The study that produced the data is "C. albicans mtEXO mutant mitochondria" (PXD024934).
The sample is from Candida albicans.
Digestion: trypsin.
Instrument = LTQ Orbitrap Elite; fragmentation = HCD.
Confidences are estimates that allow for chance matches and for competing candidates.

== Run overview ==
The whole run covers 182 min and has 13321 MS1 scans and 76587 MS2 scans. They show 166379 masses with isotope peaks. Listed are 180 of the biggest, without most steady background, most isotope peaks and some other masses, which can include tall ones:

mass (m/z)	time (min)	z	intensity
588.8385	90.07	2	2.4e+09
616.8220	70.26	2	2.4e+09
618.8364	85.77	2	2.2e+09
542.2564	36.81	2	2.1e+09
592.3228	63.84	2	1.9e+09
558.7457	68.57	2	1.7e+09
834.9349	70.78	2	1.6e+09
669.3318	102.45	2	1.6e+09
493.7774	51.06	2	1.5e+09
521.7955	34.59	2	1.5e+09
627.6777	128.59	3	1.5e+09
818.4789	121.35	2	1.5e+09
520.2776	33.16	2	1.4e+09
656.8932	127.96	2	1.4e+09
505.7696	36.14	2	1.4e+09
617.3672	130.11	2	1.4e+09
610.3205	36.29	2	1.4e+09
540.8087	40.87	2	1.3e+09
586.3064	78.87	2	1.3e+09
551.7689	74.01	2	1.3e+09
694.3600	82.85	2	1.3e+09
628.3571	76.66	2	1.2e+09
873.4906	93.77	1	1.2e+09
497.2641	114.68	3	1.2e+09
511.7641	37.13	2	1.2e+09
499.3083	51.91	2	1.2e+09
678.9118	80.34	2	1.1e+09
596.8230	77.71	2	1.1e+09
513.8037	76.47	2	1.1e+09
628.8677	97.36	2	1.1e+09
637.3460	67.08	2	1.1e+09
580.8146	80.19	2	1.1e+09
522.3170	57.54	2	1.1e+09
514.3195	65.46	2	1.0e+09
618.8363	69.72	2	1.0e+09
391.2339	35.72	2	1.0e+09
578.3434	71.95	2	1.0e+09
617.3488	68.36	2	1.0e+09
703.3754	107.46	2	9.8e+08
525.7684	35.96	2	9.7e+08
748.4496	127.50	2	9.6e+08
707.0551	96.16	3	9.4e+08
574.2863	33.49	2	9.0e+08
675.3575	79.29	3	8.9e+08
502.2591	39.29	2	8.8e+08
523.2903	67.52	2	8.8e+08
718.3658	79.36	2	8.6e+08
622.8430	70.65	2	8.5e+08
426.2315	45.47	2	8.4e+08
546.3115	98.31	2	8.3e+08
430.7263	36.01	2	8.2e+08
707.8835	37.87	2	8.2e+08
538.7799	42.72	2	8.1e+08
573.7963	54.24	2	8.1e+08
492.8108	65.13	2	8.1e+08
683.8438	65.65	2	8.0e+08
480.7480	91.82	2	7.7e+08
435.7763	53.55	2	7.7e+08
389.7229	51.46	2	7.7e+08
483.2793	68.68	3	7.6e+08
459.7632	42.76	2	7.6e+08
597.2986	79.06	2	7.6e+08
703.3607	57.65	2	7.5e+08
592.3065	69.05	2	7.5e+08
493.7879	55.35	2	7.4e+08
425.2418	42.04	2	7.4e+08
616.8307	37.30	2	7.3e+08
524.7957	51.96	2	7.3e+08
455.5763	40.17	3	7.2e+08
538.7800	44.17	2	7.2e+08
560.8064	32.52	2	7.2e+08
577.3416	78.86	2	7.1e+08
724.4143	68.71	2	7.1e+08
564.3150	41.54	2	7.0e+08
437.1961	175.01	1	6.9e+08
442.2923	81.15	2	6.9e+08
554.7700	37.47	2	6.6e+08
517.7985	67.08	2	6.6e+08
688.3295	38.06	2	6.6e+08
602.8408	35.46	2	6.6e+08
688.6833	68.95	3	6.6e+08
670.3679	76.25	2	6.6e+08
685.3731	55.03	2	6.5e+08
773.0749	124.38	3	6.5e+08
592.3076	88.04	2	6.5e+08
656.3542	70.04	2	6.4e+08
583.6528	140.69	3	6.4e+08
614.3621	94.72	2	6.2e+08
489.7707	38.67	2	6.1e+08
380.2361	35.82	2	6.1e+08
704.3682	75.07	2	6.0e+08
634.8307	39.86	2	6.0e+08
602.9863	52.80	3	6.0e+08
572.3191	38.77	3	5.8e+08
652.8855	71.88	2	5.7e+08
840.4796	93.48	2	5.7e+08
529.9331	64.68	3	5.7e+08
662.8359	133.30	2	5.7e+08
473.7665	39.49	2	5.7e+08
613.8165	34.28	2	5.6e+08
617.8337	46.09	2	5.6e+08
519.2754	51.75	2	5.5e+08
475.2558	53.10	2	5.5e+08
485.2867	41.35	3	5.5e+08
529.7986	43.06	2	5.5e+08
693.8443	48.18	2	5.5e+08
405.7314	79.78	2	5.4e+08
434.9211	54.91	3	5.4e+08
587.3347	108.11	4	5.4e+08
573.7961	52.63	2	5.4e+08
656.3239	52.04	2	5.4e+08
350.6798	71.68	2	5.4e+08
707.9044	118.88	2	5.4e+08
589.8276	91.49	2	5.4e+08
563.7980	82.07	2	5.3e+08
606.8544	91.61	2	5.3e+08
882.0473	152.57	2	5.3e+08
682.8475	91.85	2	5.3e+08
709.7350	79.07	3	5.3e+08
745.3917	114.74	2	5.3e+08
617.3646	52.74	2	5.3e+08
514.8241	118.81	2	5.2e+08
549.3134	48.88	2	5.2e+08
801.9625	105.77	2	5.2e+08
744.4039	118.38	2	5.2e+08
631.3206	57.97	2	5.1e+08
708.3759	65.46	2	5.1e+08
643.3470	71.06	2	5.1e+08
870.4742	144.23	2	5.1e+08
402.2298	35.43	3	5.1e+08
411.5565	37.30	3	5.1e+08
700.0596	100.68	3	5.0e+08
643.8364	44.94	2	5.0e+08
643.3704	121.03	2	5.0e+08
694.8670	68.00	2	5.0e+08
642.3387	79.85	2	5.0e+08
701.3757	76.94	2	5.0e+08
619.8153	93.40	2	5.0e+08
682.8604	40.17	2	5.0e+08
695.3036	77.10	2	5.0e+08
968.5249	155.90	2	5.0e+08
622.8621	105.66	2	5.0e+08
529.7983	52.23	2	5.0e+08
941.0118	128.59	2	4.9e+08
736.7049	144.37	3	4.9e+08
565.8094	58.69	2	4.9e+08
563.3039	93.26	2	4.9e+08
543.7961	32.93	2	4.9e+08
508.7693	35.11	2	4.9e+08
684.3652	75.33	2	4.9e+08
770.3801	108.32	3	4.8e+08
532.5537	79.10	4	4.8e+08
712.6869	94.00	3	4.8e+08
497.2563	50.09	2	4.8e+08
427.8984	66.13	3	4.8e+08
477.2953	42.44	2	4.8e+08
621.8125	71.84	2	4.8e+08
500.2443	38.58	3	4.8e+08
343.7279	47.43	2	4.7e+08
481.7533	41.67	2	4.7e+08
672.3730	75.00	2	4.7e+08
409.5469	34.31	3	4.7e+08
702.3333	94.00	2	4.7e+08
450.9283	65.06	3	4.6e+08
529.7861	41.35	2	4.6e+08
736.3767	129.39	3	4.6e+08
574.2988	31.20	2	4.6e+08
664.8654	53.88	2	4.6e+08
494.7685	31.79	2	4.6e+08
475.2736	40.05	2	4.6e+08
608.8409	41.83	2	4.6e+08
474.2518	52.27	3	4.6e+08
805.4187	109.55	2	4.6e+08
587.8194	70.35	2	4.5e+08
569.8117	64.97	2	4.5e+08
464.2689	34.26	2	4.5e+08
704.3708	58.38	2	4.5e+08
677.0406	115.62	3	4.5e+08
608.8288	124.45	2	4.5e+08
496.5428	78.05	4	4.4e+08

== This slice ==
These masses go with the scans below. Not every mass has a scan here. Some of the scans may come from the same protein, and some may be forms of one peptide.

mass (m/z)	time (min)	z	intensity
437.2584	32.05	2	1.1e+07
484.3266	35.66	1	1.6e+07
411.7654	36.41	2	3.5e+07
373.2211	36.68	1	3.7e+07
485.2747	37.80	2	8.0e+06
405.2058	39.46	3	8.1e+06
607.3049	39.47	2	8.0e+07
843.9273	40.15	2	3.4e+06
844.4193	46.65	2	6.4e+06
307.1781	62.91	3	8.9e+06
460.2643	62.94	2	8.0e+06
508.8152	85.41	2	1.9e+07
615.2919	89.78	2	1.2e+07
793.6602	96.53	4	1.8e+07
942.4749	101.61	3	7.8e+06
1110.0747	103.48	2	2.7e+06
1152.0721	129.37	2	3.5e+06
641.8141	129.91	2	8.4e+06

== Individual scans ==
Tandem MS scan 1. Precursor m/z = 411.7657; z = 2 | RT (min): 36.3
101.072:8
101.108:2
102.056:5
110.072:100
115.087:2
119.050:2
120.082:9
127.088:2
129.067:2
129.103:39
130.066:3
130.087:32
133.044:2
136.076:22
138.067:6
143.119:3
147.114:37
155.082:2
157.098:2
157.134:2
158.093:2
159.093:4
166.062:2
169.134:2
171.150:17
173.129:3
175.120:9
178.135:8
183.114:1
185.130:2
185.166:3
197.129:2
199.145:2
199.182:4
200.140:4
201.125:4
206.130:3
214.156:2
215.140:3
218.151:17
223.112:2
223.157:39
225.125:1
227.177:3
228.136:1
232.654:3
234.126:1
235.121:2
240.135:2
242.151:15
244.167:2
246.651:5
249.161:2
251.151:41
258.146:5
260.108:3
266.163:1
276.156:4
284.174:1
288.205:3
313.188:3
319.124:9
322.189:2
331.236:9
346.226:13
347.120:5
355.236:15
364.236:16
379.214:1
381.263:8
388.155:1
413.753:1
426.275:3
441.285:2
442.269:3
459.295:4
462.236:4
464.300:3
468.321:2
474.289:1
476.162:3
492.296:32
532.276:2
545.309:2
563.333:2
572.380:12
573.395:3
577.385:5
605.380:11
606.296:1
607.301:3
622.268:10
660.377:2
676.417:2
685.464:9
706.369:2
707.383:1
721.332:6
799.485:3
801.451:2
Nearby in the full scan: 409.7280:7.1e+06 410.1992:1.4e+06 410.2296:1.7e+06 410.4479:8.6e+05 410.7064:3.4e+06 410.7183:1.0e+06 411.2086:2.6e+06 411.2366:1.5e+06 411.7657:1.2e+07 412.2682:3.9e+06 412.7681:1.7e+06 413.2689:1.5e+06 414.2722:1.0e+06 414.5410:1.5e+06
Plausible peptides:
* HLIQLAK (0.99)
Protein: Carboxymuconolactone decarboxylase-like domain-containing protein (CAALFM_C111890WA, Q5A3J2)
Labelled peaks: {"147.114": "y1", "218.151": "y2", "331.236": "y3", "459.295": "y4", "572.380": "y5", "685.464": "y6", "251.151": "b2", "364.236": "b3", "492.296": "b4", "246.651": "b4 2+", "605.380": "b5", "676.417": "b6", "129.103": "y1-H2O", "130.087": "y1-NH3", "200.140": "y2-H2O", "201.125": "y2-NH3", "441.285": "y4-H2O", "442.269": "y4-NH3", "346.226": "b3-H2O", "474.289": "b4-H2O", "223.157": "a2", "464.300": "a4", "577.385": "a5", "157.134": "int(LA-CO)", "185.130": "int(LA)", "199.182": "int(LI-CO)", "214.156": "int(IQ-CO)", "227.177": "int(LI)", "242.151": "int(IQ)", "313.188": "int(QLA)", "355.236": "int(LIQ)", "426.275": "int(IQLA)", "468.321": "int(LIQL)", "101.072": "imm Q", "101.108": "imm K", "110.072": "imm H"}

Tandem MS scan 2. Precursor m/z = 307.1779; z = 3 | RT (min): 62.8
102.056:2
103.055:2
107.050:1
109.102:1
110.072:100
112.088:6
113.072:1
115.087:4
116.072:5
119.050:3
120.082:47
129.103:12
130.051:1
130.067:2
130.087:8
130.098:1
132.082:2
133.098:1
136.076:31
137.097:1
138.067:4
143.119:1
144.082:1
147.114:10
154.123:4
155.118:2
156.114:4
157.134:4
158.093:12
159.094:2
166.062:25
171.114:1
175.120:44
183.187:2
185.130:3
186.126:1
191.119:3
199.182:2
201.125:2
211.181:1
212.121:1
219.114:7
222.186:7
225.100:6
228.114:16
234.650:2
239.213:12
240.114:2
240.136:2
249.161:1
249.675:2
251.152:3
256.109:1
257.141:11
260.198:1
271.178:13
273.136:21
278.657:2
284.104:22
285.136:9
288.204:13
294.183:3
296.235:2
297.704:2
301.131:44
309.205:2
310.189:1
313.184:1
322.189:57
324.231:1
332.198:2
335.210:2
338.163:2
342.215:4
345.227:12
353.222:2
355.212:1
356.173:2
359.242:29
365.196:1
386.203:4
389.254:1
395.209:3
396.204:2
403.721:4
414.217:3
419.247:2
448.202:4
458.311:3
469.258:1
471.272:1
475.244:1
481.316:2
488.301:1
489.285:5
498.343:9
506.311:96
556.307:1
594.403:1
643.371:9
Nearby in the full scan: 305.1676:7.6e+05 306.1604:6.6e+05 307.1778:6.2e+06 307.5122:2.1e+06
Plausible peptides:
* LYHFALR (0.99)
Protein: Carboxymuconolactone decarboxylase-like domain-containing protein (CAALFM_C111890WA, Q5A3J2)
Labelled peaks: {"175.120": "y1", "288.204": "y2", "359.242": "y3", "506.311": "y4", "643.371": "y5", "322.189": "y5 2+", "403.721": "y6 2+", "414.217": "b3", "158.093": "y1-NH3", "271.178": "y2-NH3", "342.215": "y3-NH3", "488.301": "y4-H2O", "489.285": "y4-NH3", "395.209": "y6-NH3 2+", "396.204": "b3-H2O", "249.161": "a2", "157.134": "int(AL-CO)", "185.130": "int(AL)", "191.119": "int(FA-CO)", "219.114": "int(FA)", "257.141": "int(HF-CO)", "273.136": "int(YH-CO)", "285.136": "int(HF)", "301.131": "int(YH)", "332.198": "int(FAL)", "356.173": "int(HFA)", "448.202": "int(YHF)", "469.258": "int(HFAL)", "110.072": "imm H", "112.088": "imm R-NH3", "120.082": "imm F", "136.076": "imm Y"}

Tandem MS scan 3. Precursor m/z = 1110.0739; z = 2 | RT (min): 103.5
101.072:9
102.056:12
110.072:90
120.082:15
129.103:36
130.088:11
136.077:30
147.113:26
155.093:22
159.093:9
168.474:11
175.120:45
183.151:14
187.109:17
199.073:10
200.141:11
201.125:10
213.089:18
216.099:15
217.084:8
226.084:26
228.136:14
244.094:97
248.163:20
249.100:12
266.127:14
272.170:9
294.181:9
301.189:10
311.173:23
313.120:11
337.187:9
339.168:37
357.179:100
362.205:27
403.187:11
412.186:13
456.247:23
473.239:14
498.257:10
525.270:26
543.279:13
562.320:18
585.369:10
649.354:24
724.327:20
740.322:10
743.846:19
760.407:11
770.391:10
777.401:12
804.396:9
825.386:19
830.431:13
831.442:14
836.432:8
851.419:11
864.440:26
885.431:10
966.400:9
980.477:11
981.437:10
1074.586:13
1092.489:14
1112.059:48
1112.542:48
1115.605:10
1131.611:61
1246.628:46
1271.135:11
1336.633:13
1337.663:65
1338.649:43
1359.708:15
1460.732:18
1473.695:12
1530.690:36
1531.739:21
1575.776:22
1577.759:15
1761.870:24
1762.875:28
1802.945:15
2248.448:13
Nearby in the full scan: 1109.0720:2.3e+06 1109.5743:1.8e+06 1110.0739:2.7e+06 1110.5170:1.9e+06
Plausible peptides:
* ENLVSVDTIDGPISQSSINTK via the M+2 peak (0.99)
Protein: Carboxymuconolactone decarboxylase-like domain-containing protein (CAALFM_C111890WA, Q5A3J2)
Labelled peaks: {"147.113": "y1", "248.163": "y2", "362.205": "y3", "562.320": "y5", "649.354": "y6", "777.401": "y7", "864.440": "y8", "1074.586": "y10", "1131.611": "y11", "1246.628": "y12", "1359.708": "y13", "1575.776": "y15", "1761.870": "y17", "244.094": "b2", "357.179": "b3", "456.247": "b4", "543.279": "b5", "129.103": "y1-H2O", "130.088": "y1-NH3", "226.084": "b2-H2O", "339.168": "b3-H2O", "525.270": "b5-H2O", "102.056": "a1", "216.099": "a2", "403.187": "int(SVDT)", "101.072": "imm Q", "1762.875": "y17 isotope"}

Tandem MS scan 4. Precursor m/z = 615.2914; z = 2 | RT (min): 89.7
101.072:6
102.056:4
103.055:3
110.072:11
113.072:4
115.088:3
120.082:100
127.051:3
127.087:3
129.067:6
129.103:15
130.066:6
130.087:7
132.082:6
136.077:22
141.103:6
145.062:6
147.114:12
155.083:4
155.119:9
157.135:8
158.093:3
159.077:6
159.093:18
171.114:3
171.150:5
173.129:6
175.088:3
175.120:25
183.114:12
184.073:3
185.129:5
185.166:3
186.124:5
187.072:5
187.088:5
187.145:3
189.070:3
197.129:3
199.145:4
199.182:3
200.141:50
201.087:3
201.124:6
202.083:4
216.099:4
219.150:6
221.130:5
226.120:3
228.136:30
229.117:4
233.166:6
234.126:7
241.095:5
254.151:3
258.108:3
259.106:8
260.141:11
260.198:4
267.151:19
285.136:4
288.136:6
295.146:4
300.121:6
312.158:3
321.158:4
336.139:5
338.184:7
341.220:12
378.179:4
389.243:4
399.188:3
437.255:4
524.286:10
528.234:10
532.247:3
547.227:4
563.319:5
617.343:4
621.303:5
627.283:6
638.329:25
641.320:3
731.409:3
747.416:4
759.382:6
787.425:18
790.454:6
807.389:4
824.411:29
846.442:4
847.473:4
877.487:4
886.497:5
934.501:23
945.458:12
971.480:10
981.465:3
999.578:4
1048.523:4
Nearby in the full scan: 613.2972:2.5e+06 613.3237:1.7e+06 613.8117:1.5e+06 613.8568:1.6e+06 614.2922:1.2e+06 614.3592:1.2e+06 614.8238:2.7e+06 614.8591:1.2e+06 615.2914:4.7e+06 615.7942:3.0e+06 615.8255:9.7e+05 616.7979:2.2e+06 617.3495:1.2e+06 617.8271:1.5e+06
Plausible peptides:
* GSNFWNSVYR (0.99)
Protein: Carboxymuconolactone decarboxylase-like domain-containing protein (CAALFM_C111890WA, Q5A3J2)
Labelled peaks: {"175.120": "y1", "338.184": "y2", "437.255": "y3", "524.286": "y4", "638.329": "y5", "824.411": "y6", "971.480": "y7", "145.062": "b2", "259.106": "b3", "158.093": "y1-NH3", "321.158": "y2-NH3", "621.303": "y5-NH3", "807.389": "y6-NH3", "127.051": "b2-H2O", "241.095": "b3-H2O", "120.082": "imm F", "136.077": "imm Y", "159.093": "imm W"}

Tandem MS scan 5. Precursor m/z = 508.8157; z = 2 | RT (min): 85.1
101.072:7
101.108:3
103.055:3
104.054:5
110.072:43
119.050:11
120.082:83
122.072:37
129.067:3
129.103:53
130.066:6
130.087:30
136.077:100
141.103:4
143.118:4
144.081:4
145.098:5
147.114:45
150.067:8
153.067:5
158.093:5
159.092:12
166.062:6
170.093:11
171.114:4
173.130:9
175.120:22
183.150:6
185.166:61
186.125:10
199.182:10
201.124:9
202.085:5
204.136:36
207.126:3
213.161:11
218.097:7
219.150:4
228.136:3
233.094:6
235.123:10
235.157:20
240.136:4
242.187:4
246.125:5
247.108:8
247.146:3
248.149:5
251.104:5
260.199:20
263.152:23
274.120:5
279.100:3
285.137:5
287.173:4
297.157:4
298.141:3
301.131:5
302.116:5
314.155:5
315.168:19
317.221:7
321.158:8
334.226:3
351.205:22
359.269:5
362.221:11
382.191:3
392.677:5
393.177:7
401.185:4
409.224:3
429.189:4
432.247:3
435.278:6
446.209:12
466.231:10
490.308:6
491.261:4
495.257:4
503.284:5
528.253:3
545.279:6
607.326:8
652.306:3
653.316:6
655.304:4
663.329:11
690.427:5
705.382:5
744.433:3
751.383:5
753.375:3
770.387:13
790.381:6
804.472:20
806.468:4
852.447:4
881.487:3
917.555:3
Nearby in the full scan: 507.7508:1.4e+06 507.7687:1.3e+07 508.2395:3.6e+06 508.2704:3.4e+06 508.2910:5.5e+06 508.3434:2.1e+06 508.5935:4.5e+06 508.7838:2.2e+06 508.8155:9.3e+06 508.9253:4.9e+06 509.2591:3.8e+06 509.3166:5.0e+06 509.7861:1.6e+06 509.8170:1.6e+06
Plausible peptides:
* VINSLMVLK (0.99)
Protein: Carboxymuconolactone decarboxylase-like domain-containing protein (CAALFM_C111890WA, Q5A3J2)
Labelled peaks: {"147.114": "y1", "260.199": "y2", "359.269": "y3", "490.308": "y4", "690.427": "y6", "804.472": "y7", "917.555": "y8", "213.161": "b2", "129.103": "y1-H2O", "130.087": "y1-NH3", "242.187": "y2-H2O", "185.166": "a2", "101.108": "imm K", "104.054": "imm M"}

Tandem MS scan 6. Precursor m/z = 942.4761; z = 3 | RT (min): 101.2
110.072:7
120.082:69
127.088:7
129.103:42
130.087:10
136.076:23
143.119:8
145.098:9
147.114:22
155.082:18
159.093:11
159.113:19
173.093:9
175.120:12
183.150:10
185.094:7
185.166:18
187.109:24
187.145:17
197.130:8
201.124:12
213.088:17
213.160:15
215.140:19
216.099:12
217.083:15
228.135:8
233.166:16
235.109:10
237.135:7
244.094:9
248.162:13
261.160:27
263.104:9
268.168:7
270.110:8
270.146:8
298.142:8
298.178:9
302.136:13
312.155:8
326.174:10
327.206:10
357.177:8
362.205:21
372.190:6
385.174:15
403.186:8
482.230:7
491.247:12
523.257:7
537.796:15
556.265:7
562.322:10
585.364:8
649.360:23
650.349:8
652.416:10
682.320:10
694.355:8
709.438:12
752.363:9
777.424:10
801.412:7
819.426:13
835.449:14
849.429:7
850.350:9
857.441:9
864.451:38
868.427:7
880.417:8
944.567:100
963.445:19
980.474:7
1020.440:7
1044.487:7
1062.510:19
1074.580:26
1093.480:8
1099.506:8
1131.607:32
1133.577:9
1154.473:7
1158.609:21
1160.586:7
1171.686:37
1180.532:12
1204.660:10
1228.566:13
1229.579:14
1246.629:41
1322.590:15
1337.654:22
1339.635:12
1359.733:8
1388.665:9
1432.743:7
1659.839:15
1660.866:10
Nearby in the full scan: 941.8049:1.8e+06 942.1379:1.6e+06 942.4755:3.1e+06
Plausible peptides:
* FDDTKENLVSVDTIDGPISQSSINTK via the M+2 peak (0.99)
Protein: Carboxymuconolactone decarboxylase-like domain-containing protein (CAALFM_C111890WA, Q5A3J2)
Labelled peaks: {"147.114": "y1", "248.162": "y2", "362.205": "y3", "562.322": "y5", "649.360": "y6", "777.424": "y7", "864.451": "y8", "1074.580": "y10", "537.796": "y10 2+", "1131.607": "y11", "1246.629": "y12", "1359.733": "y13", "263.104": "b2", "850.350": "b7", "963.445": "b8", "482.230": "b8 2+", "1062.510": "b9", "682.320": "b12 2+", "980.474": "b18 2+", "129.103": "y1-H2O", "130.087": "y1-NH3", "173.093": "y3-NH3 2+", "1229.579": "y12-NH3", "1044.487": "b9-H2O", "235.109": "a2", "268.168": "int(GPI)", "270.110": "int(DGP)", "298.178": "int(PIS)", "302.136": "int(SVD)", "327.206": "int(NLV)", "357.177": "int(ENL)", "372.190": "int(KEN)", "403.186": "int(SVDT)", "120.082": "imm F"}

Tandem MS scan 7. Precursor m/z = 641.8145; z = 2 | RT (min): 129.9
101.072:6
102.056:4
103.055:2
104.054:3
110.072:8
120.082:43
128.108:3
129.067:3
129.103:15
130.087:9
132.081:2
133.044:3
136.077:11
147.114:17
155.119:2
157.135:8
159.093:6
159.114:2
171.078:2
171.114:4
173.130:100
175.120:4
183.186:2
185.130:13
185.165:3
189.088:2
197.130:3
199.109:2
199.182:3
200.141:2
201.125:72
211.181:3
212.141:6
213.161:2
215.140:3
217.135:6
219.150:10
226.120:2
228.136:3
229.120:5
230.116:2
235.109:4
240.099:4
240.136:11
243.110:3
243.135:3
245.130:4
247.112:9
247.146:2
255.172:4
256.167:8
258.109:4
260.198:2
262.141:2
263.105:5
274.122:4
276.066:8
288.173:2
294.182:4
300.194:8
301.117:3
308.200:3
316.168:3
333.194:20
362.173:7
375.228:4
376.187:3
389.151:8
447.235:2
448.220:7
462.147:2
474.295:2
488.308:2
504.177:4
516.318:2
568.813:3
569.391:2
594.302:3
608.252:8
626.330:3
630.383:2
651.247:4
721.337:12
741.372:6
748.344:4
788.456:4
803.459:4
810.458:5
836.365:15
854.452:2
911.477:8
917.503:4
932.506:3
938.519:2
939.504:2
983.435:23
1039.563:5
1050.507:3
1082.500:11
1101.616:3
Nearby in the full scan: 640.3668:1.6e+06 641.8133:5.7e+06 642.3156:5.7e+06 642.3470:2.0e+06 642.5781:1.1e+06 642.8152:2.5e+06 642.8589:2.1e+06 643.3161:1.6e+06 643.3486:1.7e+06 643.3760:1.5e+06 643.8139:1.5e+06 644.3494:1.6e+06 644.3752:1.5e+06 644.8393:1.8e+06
Plausible peptides:
* SLVFDLC[Carbamidomethyl]DWK (0.99)
Protein: Carboxymuconolactone decarboxylase-like domain-containing protein (CAALFM_C111890WA, Q5A3J2)
Labelled peaks: {"147.114": "y1", "333.194": "y2", "448.220": "y3", "608.252": "y4", "721.337": "y5", "836.365": "y6", "983.435": "y7", "1082.500": "y8", "201.125": "b2", "300.194": "b3", "129.103": "y1-H2O", "130.087": "y1-NH3", "316.168": "y2-NH3", "173.130": "a2", "185.165": "int(LV-CO)", "213.161": "int(LV)", "219.150": "int(VF-CO)", "229.120": "int(DL)", "235.109": "int(FD-CO)", "247.146": "int(VF)", "263.105": "int(FD)", "274.122": "int(LC[Carbamidomethyl])", "276.066": "int(C[Carbamidomethyl]D)", "362.173": "int(VFD)", "376.187": "int(FDL)", "389.151": "int(DLC[Carbamidomethyl])", "462.147": "int(C[Carbamidomethyl]DW)", "504.177": "int(DLC[Carbamidomethyl]D)", "120.082": "imm F", "133.044": "imm C(cam)", "159.093": "imm W"}

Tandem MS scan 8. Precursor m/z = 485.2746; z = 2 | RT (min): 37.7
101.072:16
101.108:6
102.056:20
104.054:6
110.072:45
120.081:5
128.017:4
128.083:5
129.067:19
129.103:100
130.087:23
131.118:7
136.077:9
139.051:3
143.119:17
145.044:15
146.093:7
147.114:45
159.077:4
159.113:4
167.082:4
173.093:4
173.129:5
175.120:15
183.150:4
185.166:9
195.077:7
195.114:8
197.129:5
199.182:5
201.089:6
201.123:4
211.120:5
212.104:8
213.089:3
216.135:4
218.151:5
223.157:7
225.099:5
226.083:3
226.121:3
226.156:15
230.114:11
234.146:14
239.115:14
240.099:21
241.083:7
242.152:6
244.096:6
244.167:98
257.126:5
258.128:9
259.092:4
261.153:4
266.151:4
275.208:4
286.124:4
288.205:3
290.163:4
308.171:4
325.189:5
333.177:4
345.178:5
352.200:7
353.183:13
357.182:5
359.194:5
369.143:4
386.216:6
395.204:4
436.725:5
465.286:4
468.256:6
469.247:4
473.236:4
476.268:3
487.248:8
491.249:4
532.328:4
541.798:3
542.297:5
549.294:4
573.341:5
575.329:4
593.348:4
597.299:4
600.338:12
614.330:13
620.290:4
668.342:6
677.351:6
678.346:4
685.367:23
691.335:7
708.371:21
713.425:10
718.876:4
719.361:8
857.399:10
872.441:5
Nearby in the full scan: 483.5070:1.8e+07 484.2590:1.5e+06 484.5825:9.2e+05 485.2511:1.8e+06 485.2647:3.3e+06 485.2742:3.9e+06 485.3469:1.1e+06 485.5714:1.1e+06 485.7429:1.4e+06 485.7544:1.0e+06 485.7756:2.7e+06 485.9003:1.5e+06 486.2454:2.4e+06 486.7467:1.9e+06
Plausible peptides:
* QQLLQDPK (0.99)
Protein: Carboxymuconolactone decarboxylase-like domain-containing protein (CAALFM_C111890WA, Q5A3J2)
Labelled peaks: {"147.114": "y1", "244.167": "y2", "359.194": "y3", "600.338": "y5", "713.425": "y6", "257.126": "b2", "129.103": "y1-H2O", "130.087": "y1-NH3", "226.156": "y2-H2O", "469.247": "y4-H2O", "239.115": "b2-H2O", "240.099": "b2-NH3", "352.200": "b3-H2O", "353.183": "b3-NH3", "465.286": "b4-H2O", "593.348": "b5-H2O", "708.371": "b6-H2O", "101.072": "a1", "476.268": "prec-H2O 2+", "101.108": "imm K"}

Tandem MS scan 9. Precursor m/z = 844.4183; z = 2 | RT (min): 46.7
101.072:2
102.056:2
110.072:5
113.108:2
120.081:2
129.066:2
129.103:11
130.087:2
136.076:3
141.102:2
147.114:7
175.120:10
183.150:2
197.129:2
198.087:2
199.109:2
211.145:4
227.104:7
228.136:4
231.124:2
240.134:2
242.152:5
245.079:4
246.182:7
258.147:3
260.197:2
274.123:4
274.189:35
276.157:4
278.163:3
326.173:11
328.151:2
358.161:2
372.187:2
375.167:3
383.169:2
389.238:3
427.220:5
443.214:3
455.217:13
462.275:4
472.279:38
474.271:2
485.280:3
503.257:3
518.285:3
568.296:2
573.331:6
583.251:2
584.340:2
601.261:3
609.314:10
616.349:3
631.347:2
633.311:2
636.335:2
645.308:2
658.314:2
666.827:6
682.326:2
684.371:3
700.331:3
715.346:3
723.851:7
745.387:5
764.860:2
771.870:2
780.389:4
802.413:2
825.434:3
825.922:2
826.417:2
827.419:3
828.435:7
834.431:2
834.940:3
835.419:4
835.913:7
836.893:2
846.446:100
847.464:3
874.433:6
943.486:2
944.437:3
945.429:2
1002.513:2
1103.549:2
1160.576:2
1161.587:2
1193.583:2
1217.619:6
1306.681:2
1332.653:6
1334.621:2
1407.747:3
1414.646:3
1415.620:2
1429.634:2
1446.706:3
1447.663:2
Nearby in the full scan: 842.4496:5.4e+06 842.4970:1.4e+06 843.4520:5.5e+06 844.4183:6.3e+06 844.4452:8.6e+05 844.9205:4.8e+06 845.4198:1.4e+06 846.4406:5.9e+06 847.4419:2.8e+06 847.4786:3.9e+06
Plausible peptides:
* GALNN[Deamidated]GGTKEELNDVR (0.99)
Protein: Carboxymuconolactone decarboxylase-like domain-containing protein (CAALFM_C111890WA, Q5A3J2)
Labelled peaks: {"175.120": "y1", "274.189": "y2", "503.257": "y4", "616.349": "y5", "745.387": "y6", "874.433": "y7", "1002.513": "y8", "1160.576": "y10", "1217.619": "y11", "609.314": "y11 2+", "1332.653": "y12", "666.827": "y12 2+", "1446.706": "y13", "723.851": "y13 2+", "780.389": "y14 2+", "129.066": "b2", "242.152": "b3", "1414.646": "b14", "372.187": "y3-NH3", "658.314": "y12-NH3 2+", "715.346": "y13-NH3 2+", "771.870": "y14-NH3 2+", "101.072": "a2", "835.419": "prec-H2O 2+", "835.913": "prec-NH3 2+", "102.056": "imm E", "1161.587": "y10 isotope"}

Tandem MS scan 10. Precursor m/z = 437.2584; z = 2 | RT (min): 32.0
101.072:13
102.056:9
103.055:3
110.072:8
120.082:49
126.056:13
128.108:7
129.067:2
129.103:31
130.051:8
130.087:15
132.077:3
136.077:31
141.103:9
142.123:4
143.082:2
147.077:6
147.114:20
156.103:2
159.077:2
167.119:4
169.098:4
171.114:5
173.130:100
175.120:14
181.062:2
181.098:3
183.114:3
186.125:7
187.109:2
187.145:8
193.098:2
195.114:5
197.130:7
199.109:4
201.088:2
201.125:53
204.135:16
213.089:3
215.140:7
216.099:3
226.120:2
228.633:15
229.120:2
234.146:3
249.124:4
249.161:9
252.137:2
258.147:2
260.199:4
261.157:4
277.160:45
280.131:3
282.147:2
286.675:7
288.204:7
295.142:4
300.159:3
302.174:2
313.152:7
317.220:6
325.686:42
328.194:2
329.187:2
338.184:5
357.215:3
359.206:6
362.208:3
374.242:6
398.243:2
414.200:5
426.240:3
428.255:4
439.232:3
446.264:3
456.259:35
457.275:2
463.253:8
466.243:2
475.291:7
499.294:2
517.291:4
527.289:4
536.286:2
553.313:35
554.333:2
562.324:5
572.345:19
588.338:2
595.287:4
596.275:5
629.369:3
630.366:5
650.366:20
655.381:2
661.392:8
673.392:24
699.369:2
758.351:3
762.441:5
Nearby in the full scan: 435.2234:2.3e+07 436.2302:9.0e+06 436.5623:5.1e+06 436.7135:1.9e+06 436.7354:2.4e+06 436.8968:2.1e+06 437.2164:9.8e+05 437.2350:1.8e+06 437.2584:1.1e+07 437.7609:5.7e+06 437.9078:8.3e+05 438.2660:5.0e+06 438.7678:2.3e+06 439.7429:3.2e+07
Plausible peptides:
* TVTPTNLK (0.99)
Protein: Carboxymuconolactone decarboxylase-like domain-containing protein (CAALFM_C111890WA, Q5A3J2)
Labelled peaks: {"147.114": "y1", "260.199": "y2", "374.242": "y3", "475.291": "y4", "572.345": "y5", "286.675": "y5 2+", "673.392": "y6", "201.125": "b2", "302.174": "b3", "129.103": "y1-H2O", "130.087": "y1-NH3", "357.215": "y3-NH3", "457.275": "y4-H2O", "554.333": "y5-H2O", "655.381": "y6-H2O", "328.194": "y6-H2O 2+", "183.114": "b2-H2O", "173.130": "a2", "428.255": "prec-H2O 2+", "282.147": "int(TPT-H2O)", "295.142": "int(PTN-H2O)", "300.159": "int(TPT)", "313.152": "int(PTN)", "329.187": "int(TNL)", "414.200": "int(TPTN)", "426.240": "int(PTNL)"}

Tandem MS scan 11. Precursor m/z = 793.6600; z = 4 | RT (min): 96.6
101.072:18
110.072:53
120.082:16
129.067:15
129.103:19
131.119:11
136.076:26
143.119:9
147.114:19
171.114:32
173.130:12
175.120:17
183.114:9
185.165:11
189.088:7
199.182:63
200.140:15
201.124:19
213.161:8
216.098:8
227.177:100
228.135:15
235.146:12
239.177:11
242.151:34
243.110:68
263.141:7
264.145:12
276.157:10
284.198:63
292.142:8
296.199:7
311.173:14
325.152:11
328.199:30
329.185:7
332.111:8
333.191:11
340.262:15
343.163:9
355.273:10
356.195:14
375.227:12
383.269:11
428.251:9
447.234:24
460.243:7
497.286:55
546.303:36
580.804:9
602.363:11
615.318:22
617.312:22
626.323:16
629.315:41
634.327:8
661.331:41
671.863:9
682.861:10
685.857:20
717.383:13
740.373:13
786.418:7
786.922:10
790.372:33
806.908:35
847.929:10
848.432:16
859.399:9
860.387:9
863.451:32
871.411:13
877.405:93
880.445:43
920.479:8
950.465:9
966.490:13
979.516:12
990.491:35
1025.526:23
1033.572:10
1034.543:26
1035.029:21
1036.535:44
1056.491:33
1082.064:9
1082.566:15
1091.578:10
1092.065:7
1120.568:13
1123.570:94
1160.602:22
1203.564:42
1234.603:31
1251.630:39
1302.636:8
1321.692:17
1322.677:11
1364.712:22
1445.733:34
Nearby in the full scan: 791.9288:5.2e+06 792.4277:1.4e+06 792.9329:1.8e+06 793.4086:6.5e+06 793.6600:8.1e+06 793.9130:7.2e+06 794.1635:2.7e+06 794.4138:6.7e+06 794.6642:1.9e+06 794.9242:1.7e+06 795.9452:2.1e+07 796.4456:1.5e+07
Plausible peptides:
* AGNIPERPC[Carbamidomethyl]IVNPGHIPSASILSEDVNGTR via the M+1 peak (0.99)
Protein: Carboxymuconolactone decarboxylase-like domain-containing protein (CAALFM_C111890WA, Q5A3J2)
Labelled peaks: {"175.120": "y1", "333.191": "y3", "447.234": "y4", "546.303": "y5", "661.331": "y6", "790.372": "y7", "877.405": "y8", "990.491": "y9", "1445.733": "y14", "129.067": "b2", "243.110": "b3", "356.195": "b4", "806.908": "b15 2+", "863.451": "b16 2+", "859.399": "y8-H2O", "860.387": "y8-NH3", "1025.526": "b20-H2O 2+", "1082.064": "b21-H2O 2+", "1082.566": "b21-NH3 2+", "101.072": "a2", "328.199": "a4", "292.142": "int(PGH)", "311.173": "int(VNP)", "332.111": "int(SED)", "343.163": "int(PSAS)", "110.072": "imm H"}

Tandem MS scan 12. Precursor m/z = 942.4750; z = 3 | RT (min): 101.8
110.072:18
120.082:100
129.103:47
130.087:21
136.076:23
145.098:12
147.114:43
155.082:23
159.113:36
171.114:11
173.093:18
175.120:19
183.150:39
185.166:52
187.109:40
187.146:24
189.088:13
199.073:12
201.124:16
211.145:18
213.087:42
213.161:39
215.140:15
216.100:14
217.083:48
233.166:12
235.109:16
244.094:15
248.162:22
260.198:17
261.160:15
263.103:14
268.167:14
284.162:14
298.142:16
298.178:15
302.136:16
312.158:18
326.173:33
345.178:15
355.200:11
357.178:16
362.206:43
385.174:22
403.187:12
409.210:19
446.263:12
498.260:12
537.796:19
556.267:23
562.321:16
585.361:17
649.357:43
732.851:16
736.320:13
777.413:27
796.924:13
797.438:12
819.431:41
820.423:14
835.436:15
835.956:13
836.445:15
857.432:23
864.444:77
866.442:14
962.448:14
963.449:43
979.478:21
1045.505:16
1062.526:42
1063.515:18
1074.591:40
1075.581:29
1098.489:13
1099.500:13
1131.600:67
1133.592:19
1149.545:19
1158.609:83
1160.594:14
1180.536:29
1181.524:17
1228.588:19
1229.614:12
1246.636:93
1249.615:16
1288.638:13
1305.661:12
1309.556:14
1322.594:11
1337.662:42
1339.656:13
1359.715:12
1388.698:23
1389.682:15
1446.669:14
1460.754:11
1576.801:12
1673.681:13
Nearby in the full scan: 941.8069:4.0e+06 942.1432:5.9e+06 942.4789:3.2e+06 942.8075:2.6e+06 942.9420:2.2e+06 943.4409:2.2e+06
Plausible peptides:
* FDDTKENLVSVDTIDGPISQSSINTK via the M+2 peak (0.99)
Protein: Carboxymuconolactone decarboxylase-like domain-containing protein (CAALFM_C111890WA, Q5A3J2)
Labelled peaks: {"147.114": "y1", "248.162": "y2", "362.206": "y3", "562.321": "y5", "649.357": "y6", "777.413": "y7", "864.444": "y8", "1074.591": "y10", "537.796": "y10 2+", "1131.600": "y11", "1246.636": "y12", "1359.715": "y13", "1460.754": "y14", "263.103": "b2", "736.320": "b6", "963.449": "b8", "1062.526": "b9", "1149.545": "b10", "732.851": "b13 2+", "1288.638": "b24 2+", "129.103": "y1-H2O", "130.087": "y1-NH3", "345.178": "y3-NH3", "173.093": "y3-NH3 2+", "1229.614": "y12-NH3", "1045.505": "b9-NH3", "1446.669": "b13-H2O", "235.109": "a2", "268.167": "int(GPI)", "298.178": "int(PIS)", "302.136": "int(SVD)", "355.200": "int(GPIS)", "357.178": "int(ENL)", "403.187": "int(SVDT)", "120.082": "imm F"}

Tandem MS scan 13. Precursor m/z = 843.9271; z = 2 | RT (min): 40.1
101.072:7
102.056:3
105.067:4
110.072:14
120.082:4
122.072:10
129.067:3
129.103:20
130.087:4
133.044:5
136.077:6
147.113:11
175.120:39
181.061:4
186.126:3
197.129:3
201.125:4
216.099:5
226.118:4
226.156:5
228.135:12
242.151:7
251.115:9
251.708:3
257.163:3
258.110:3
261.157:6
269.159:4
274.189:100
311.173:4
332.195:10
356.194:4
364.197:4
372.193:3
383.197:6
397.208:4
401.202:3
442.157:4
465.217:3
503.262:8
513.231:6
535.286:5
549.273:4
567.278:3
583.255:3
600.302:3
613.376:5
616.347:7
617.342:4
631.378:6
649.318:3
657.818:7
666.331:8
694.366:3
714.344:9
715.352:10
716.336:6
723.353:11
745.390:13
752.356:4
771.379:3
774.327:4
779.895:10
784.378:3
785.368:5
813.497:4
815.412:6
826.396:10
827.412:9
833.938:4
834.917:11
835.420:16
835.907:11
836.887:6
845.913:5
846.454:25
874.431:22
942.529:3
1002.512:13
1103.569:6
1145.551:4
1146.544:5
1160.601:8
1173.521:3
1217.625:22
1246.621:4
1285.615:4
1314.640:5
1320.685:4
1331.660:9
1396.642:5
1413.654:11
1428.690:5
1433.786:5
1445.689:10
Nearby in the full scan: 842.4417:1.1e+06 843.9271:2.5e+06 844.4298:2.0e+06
Compared with scan 9, this peptide measures about 0.98 Da lighter. Shared peaks include scan 9's y2, y4, y5, y6, y7, y8, y10 and y11. Moved by the same mass, divided by the ion's charge: scan 9's b14 to 1413.654, y12 to 1331.660, y12 2+ to 666.331, y13 2+ to 723.353, y14 2+ to 779.895.
Plausible peptides:
* GALNNGGTKEELNDVR (0.99)
Protein: Carboxymuconolactone decarboxylase-like domain-containing protein (CAALFM_C111890WA, Q5A3J2)
Labelled peaks: {"175.120": "y1", "274.189": "y2", "503.262": "y4", "616.347": "y5", "745.390": "y6", "874.431": "y7", "1002.512": "y8", "1103.569": "y9", "1160.601": "y10", "1217.625": "y11", "1331.660": "y12", "666.331": "y12 2+", "1445.689": "y13", "723.353": "y13 2+", "779.895": "y14 2+", "815.412": "y15 2+", "129.067": "b2", "242.151": "b3", "356.194": "b4", "1413.654": "b14", "257.163": "y2-NH3", "372.193": "y3-NH3", "600.302": "y11-H2O 2+", "1314.640": "y12-NH3", "657.818": "y12-NH3 2+", "1428.690": "y13-NH3", "714.344": "y13-H2O 2+", "771.379": "y14-NH3 2+", "1396.642": "b14-NH3", "101.072": "a2", "834.917": "prec-H2O 2+", "835.420": "prec-NH3 2+", "216.099": "int(GGT)", "228.135": "int(LN)", "102.056": "imm E"}

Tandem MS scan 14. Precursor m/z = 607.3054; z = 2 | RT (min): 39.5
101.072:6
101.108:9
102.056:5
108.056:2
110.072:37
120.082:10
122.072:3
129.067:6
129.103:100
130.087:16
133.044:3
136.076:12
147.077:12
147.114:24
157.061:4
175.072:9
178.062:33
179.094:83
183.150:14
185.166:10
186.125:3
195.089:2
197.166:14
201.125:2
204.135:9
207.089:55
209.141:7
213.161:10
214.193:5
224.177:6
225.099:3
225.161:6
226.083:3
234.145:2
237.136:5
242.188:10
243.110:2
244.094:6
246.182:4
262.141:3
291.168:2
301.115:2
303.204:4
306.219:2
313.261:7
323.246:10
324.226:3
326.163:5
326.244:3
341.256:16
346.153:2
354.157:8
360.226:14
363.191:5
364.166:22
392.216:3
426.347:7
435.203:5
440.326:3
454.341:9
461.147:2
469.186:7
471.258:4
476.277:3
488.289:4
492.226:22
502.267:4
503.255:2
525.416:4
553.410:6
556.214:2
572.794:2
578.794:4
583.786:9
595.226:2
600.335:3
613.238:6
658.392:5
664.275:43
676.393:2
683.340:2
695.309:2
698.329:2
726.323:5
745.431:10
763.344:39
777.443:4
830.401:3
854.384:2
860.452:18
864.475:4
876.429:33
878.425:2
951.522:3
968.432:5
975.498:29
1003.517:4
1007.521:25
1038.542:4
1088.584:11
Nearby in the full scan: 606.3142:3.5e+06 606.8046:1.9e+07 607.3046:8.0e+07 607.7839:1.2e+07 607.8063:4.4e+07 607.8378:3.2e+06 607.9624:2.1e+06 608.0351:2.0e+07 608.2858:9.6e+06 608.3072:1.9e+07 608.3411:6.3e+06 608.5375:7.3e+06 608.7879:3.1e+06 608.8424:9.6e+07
Plausible peptides:
* SSSSSTSLLTDK via the M+1 peak (0.90)
Protein: Carboxymuconolactone decarboxylase-like domain-containing protein (CAALFM_C111890WA, Q5A3J2)
Labelled peaks: {"147.114": "y1", "262.141": "y2", "363.191": "y3", "476.277": "y4", "676.393": "y6", "777.443": "y7", "864.475": "y8", "1038.542": "y10", "175.072": "b2", "129.103": "y1-H2O", "130.087": "y1-NH3", "157.061": "b2-H2O", "244.094": "b3-H2O", "147.077": "a2", "101.108": "imm K"}

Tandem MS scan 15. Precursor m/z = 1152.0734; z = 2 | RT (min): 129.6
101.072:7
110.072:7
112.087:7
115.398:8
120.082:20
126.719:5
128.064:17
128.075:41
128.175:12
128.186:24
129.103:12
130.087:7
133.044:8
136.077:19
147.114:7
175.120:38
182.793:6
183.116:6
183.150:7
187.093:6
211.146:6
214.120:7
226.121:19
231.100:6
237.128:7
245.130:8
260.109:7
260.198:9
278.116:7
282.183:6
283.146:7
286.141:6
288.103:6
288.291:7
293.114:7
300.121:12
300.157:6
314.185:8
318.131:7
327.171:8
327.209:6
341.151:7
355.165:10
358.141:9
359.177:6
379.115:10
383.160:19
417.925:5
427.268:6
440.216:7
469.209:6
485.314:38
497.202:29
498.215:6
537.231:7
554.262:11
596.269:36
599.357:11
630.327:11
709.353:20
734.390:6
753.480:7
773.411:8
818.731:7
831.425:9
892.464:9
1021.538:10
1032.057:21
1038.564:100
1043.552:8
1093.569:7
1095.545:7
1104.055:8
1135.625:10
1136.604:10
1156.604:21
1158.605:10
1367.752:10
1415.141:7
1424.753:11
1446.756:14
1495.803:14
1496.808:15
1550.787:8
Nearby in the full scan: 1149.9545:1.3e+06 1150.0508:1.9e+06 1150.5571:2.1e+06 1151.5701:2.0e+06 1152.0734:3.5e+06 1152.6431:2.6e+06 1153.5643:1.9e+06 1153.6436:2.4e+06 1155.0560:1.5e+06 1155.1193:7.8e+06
Plausible peptides:
* ETSMC[Carbamidomethyl]VVAC[Carbamidomethyl]LIPQDVNPQLK via the M+1 peak (0.90)
Protein: Carboxymuconolactone decarboxylase-like domain-containing protein (CAALFM_C111890WA, Q5A3J2)
Labelled peaks: {"147.114": "y1", "260.198": "y2", "485.314": "y4", "599.357": "y5", "1038.564": "y9", "1424.753": "y12", "1495.803": "y13", "231.100": "b2", "318.131": "b3", "129.103": "y1-H2O", "130.087": "y1-NH3", "1021.538": "y9-NH3", "300.121": "b3-H2O", "359.177": "int(C[Carbamidomethyl]VV)", "379.115": "int(SMC[Carbamidomethyl])", "440.216": "int(PQDV)", "554.262": "int(PQDVN)", "101.072": "imm Q", "133.044": "imm C(cam)", "1496.808": "y13 isotope"}

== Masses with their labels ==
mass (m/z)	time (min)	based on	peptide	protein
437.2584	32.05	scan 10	TVTPTNLK	Carboxymuconolactone decarboxylase-like domain-containing protein (Q5A3J2)
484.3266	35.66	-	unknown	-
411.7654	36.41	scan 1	HLIQLAK	Carboxymuconolactone decarboxylase-like domain-containing protein (Q5A3J2)
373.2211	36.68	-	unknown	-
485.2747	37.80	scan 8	QQLLQDPK	Carboxymuconolactone decarboxylase-like domain-containing protein (Q5A3J2)
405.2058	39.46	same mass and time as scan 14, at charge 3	SSSSSTSLLTDK via the M+1 peak	Carboxymuconolactone decarboxylase-like domain-containing protein (Q5A3J2)
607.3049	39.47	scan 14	SSSSSTSLLTDK via the M+1 peak	Carboxymuconolactone decarboxylase-like domain-containing protein (Q5A3J2)
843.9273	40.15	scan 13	GALNNGGTKEELNDVR	Carboxymuconolactone decarboxylase-like domain-containing protein (Q5A3J2)
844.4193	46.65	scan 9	GALNN[Deamidated]GGTKEELNDVR	Carboxymuconolactone decarboxylase-like domain-containing protein (Q5A3J2)
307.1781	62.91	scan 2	LYHFALR	Carboxymuconolactone decarboxylase-like domain-containing protein (Q5A3J2)
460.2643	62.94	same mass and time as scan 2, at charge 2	LYHFALR	Carboxymuconolactone decarboxylase-like domain-containing protein (Q5A3J2)
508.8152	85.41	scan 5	VINSLMVLK	Carboxymuconolactone decarboxylase-like domain-containing protein (Q5A3J2)
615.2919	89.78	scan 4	GSNFWNSVYR	Carboxymuconolactone decarboxylase-like domain-containing protein (Q5A3J2)
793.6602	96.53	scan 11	AGNIPERPC[Carbamidomethyl]IVNPGHIPSASILSEDVNGTR via the M+1 peak	Carboxymuconolactone decarboxylase-like domain-containing protein (Q5A3J2)
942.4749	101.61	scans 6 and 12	FDDTKENLVSVDTIDGPISQSSINTK via the M+2 peak	Carboxymuconolactone decarboxylase-like domain-containing protein (Q5A3J2)
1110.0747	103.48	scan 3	ENLVSVDTIDGPISQSSINTK via the M+2 peak	Carboxymuconolactone decarboxylase-like domain-containing protein (Q5A3J2)
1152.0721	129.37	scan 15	ETSMC[Carbamidomethyl]VVAC[Carbamidomethyl]LIPQDVNPQLK via the M+1 peak	Carboxymuconolactone decarboxylase-like domain-containing protein (Q5A3J2)
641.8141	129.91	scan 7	SLVFDLC[Carbamidomethyl]DWK	Carboxymuconolactone decarboxylase-like domain-containing protein (Q5A3J2)

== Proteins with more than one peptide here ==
- Scans 1, 2, 3, 4, 5, 6, 7, 8, 9, 10, 11, 12, 13, 14 and 15: 13 peptides of Carboxymuconolactone decarboxylase-like domain-containing protein (CAALFM_C111890WA, Q5A3J2). These scans cover residues 43-76, 147-219, 228-237, 278-297 and 302-327 of its 342 residues.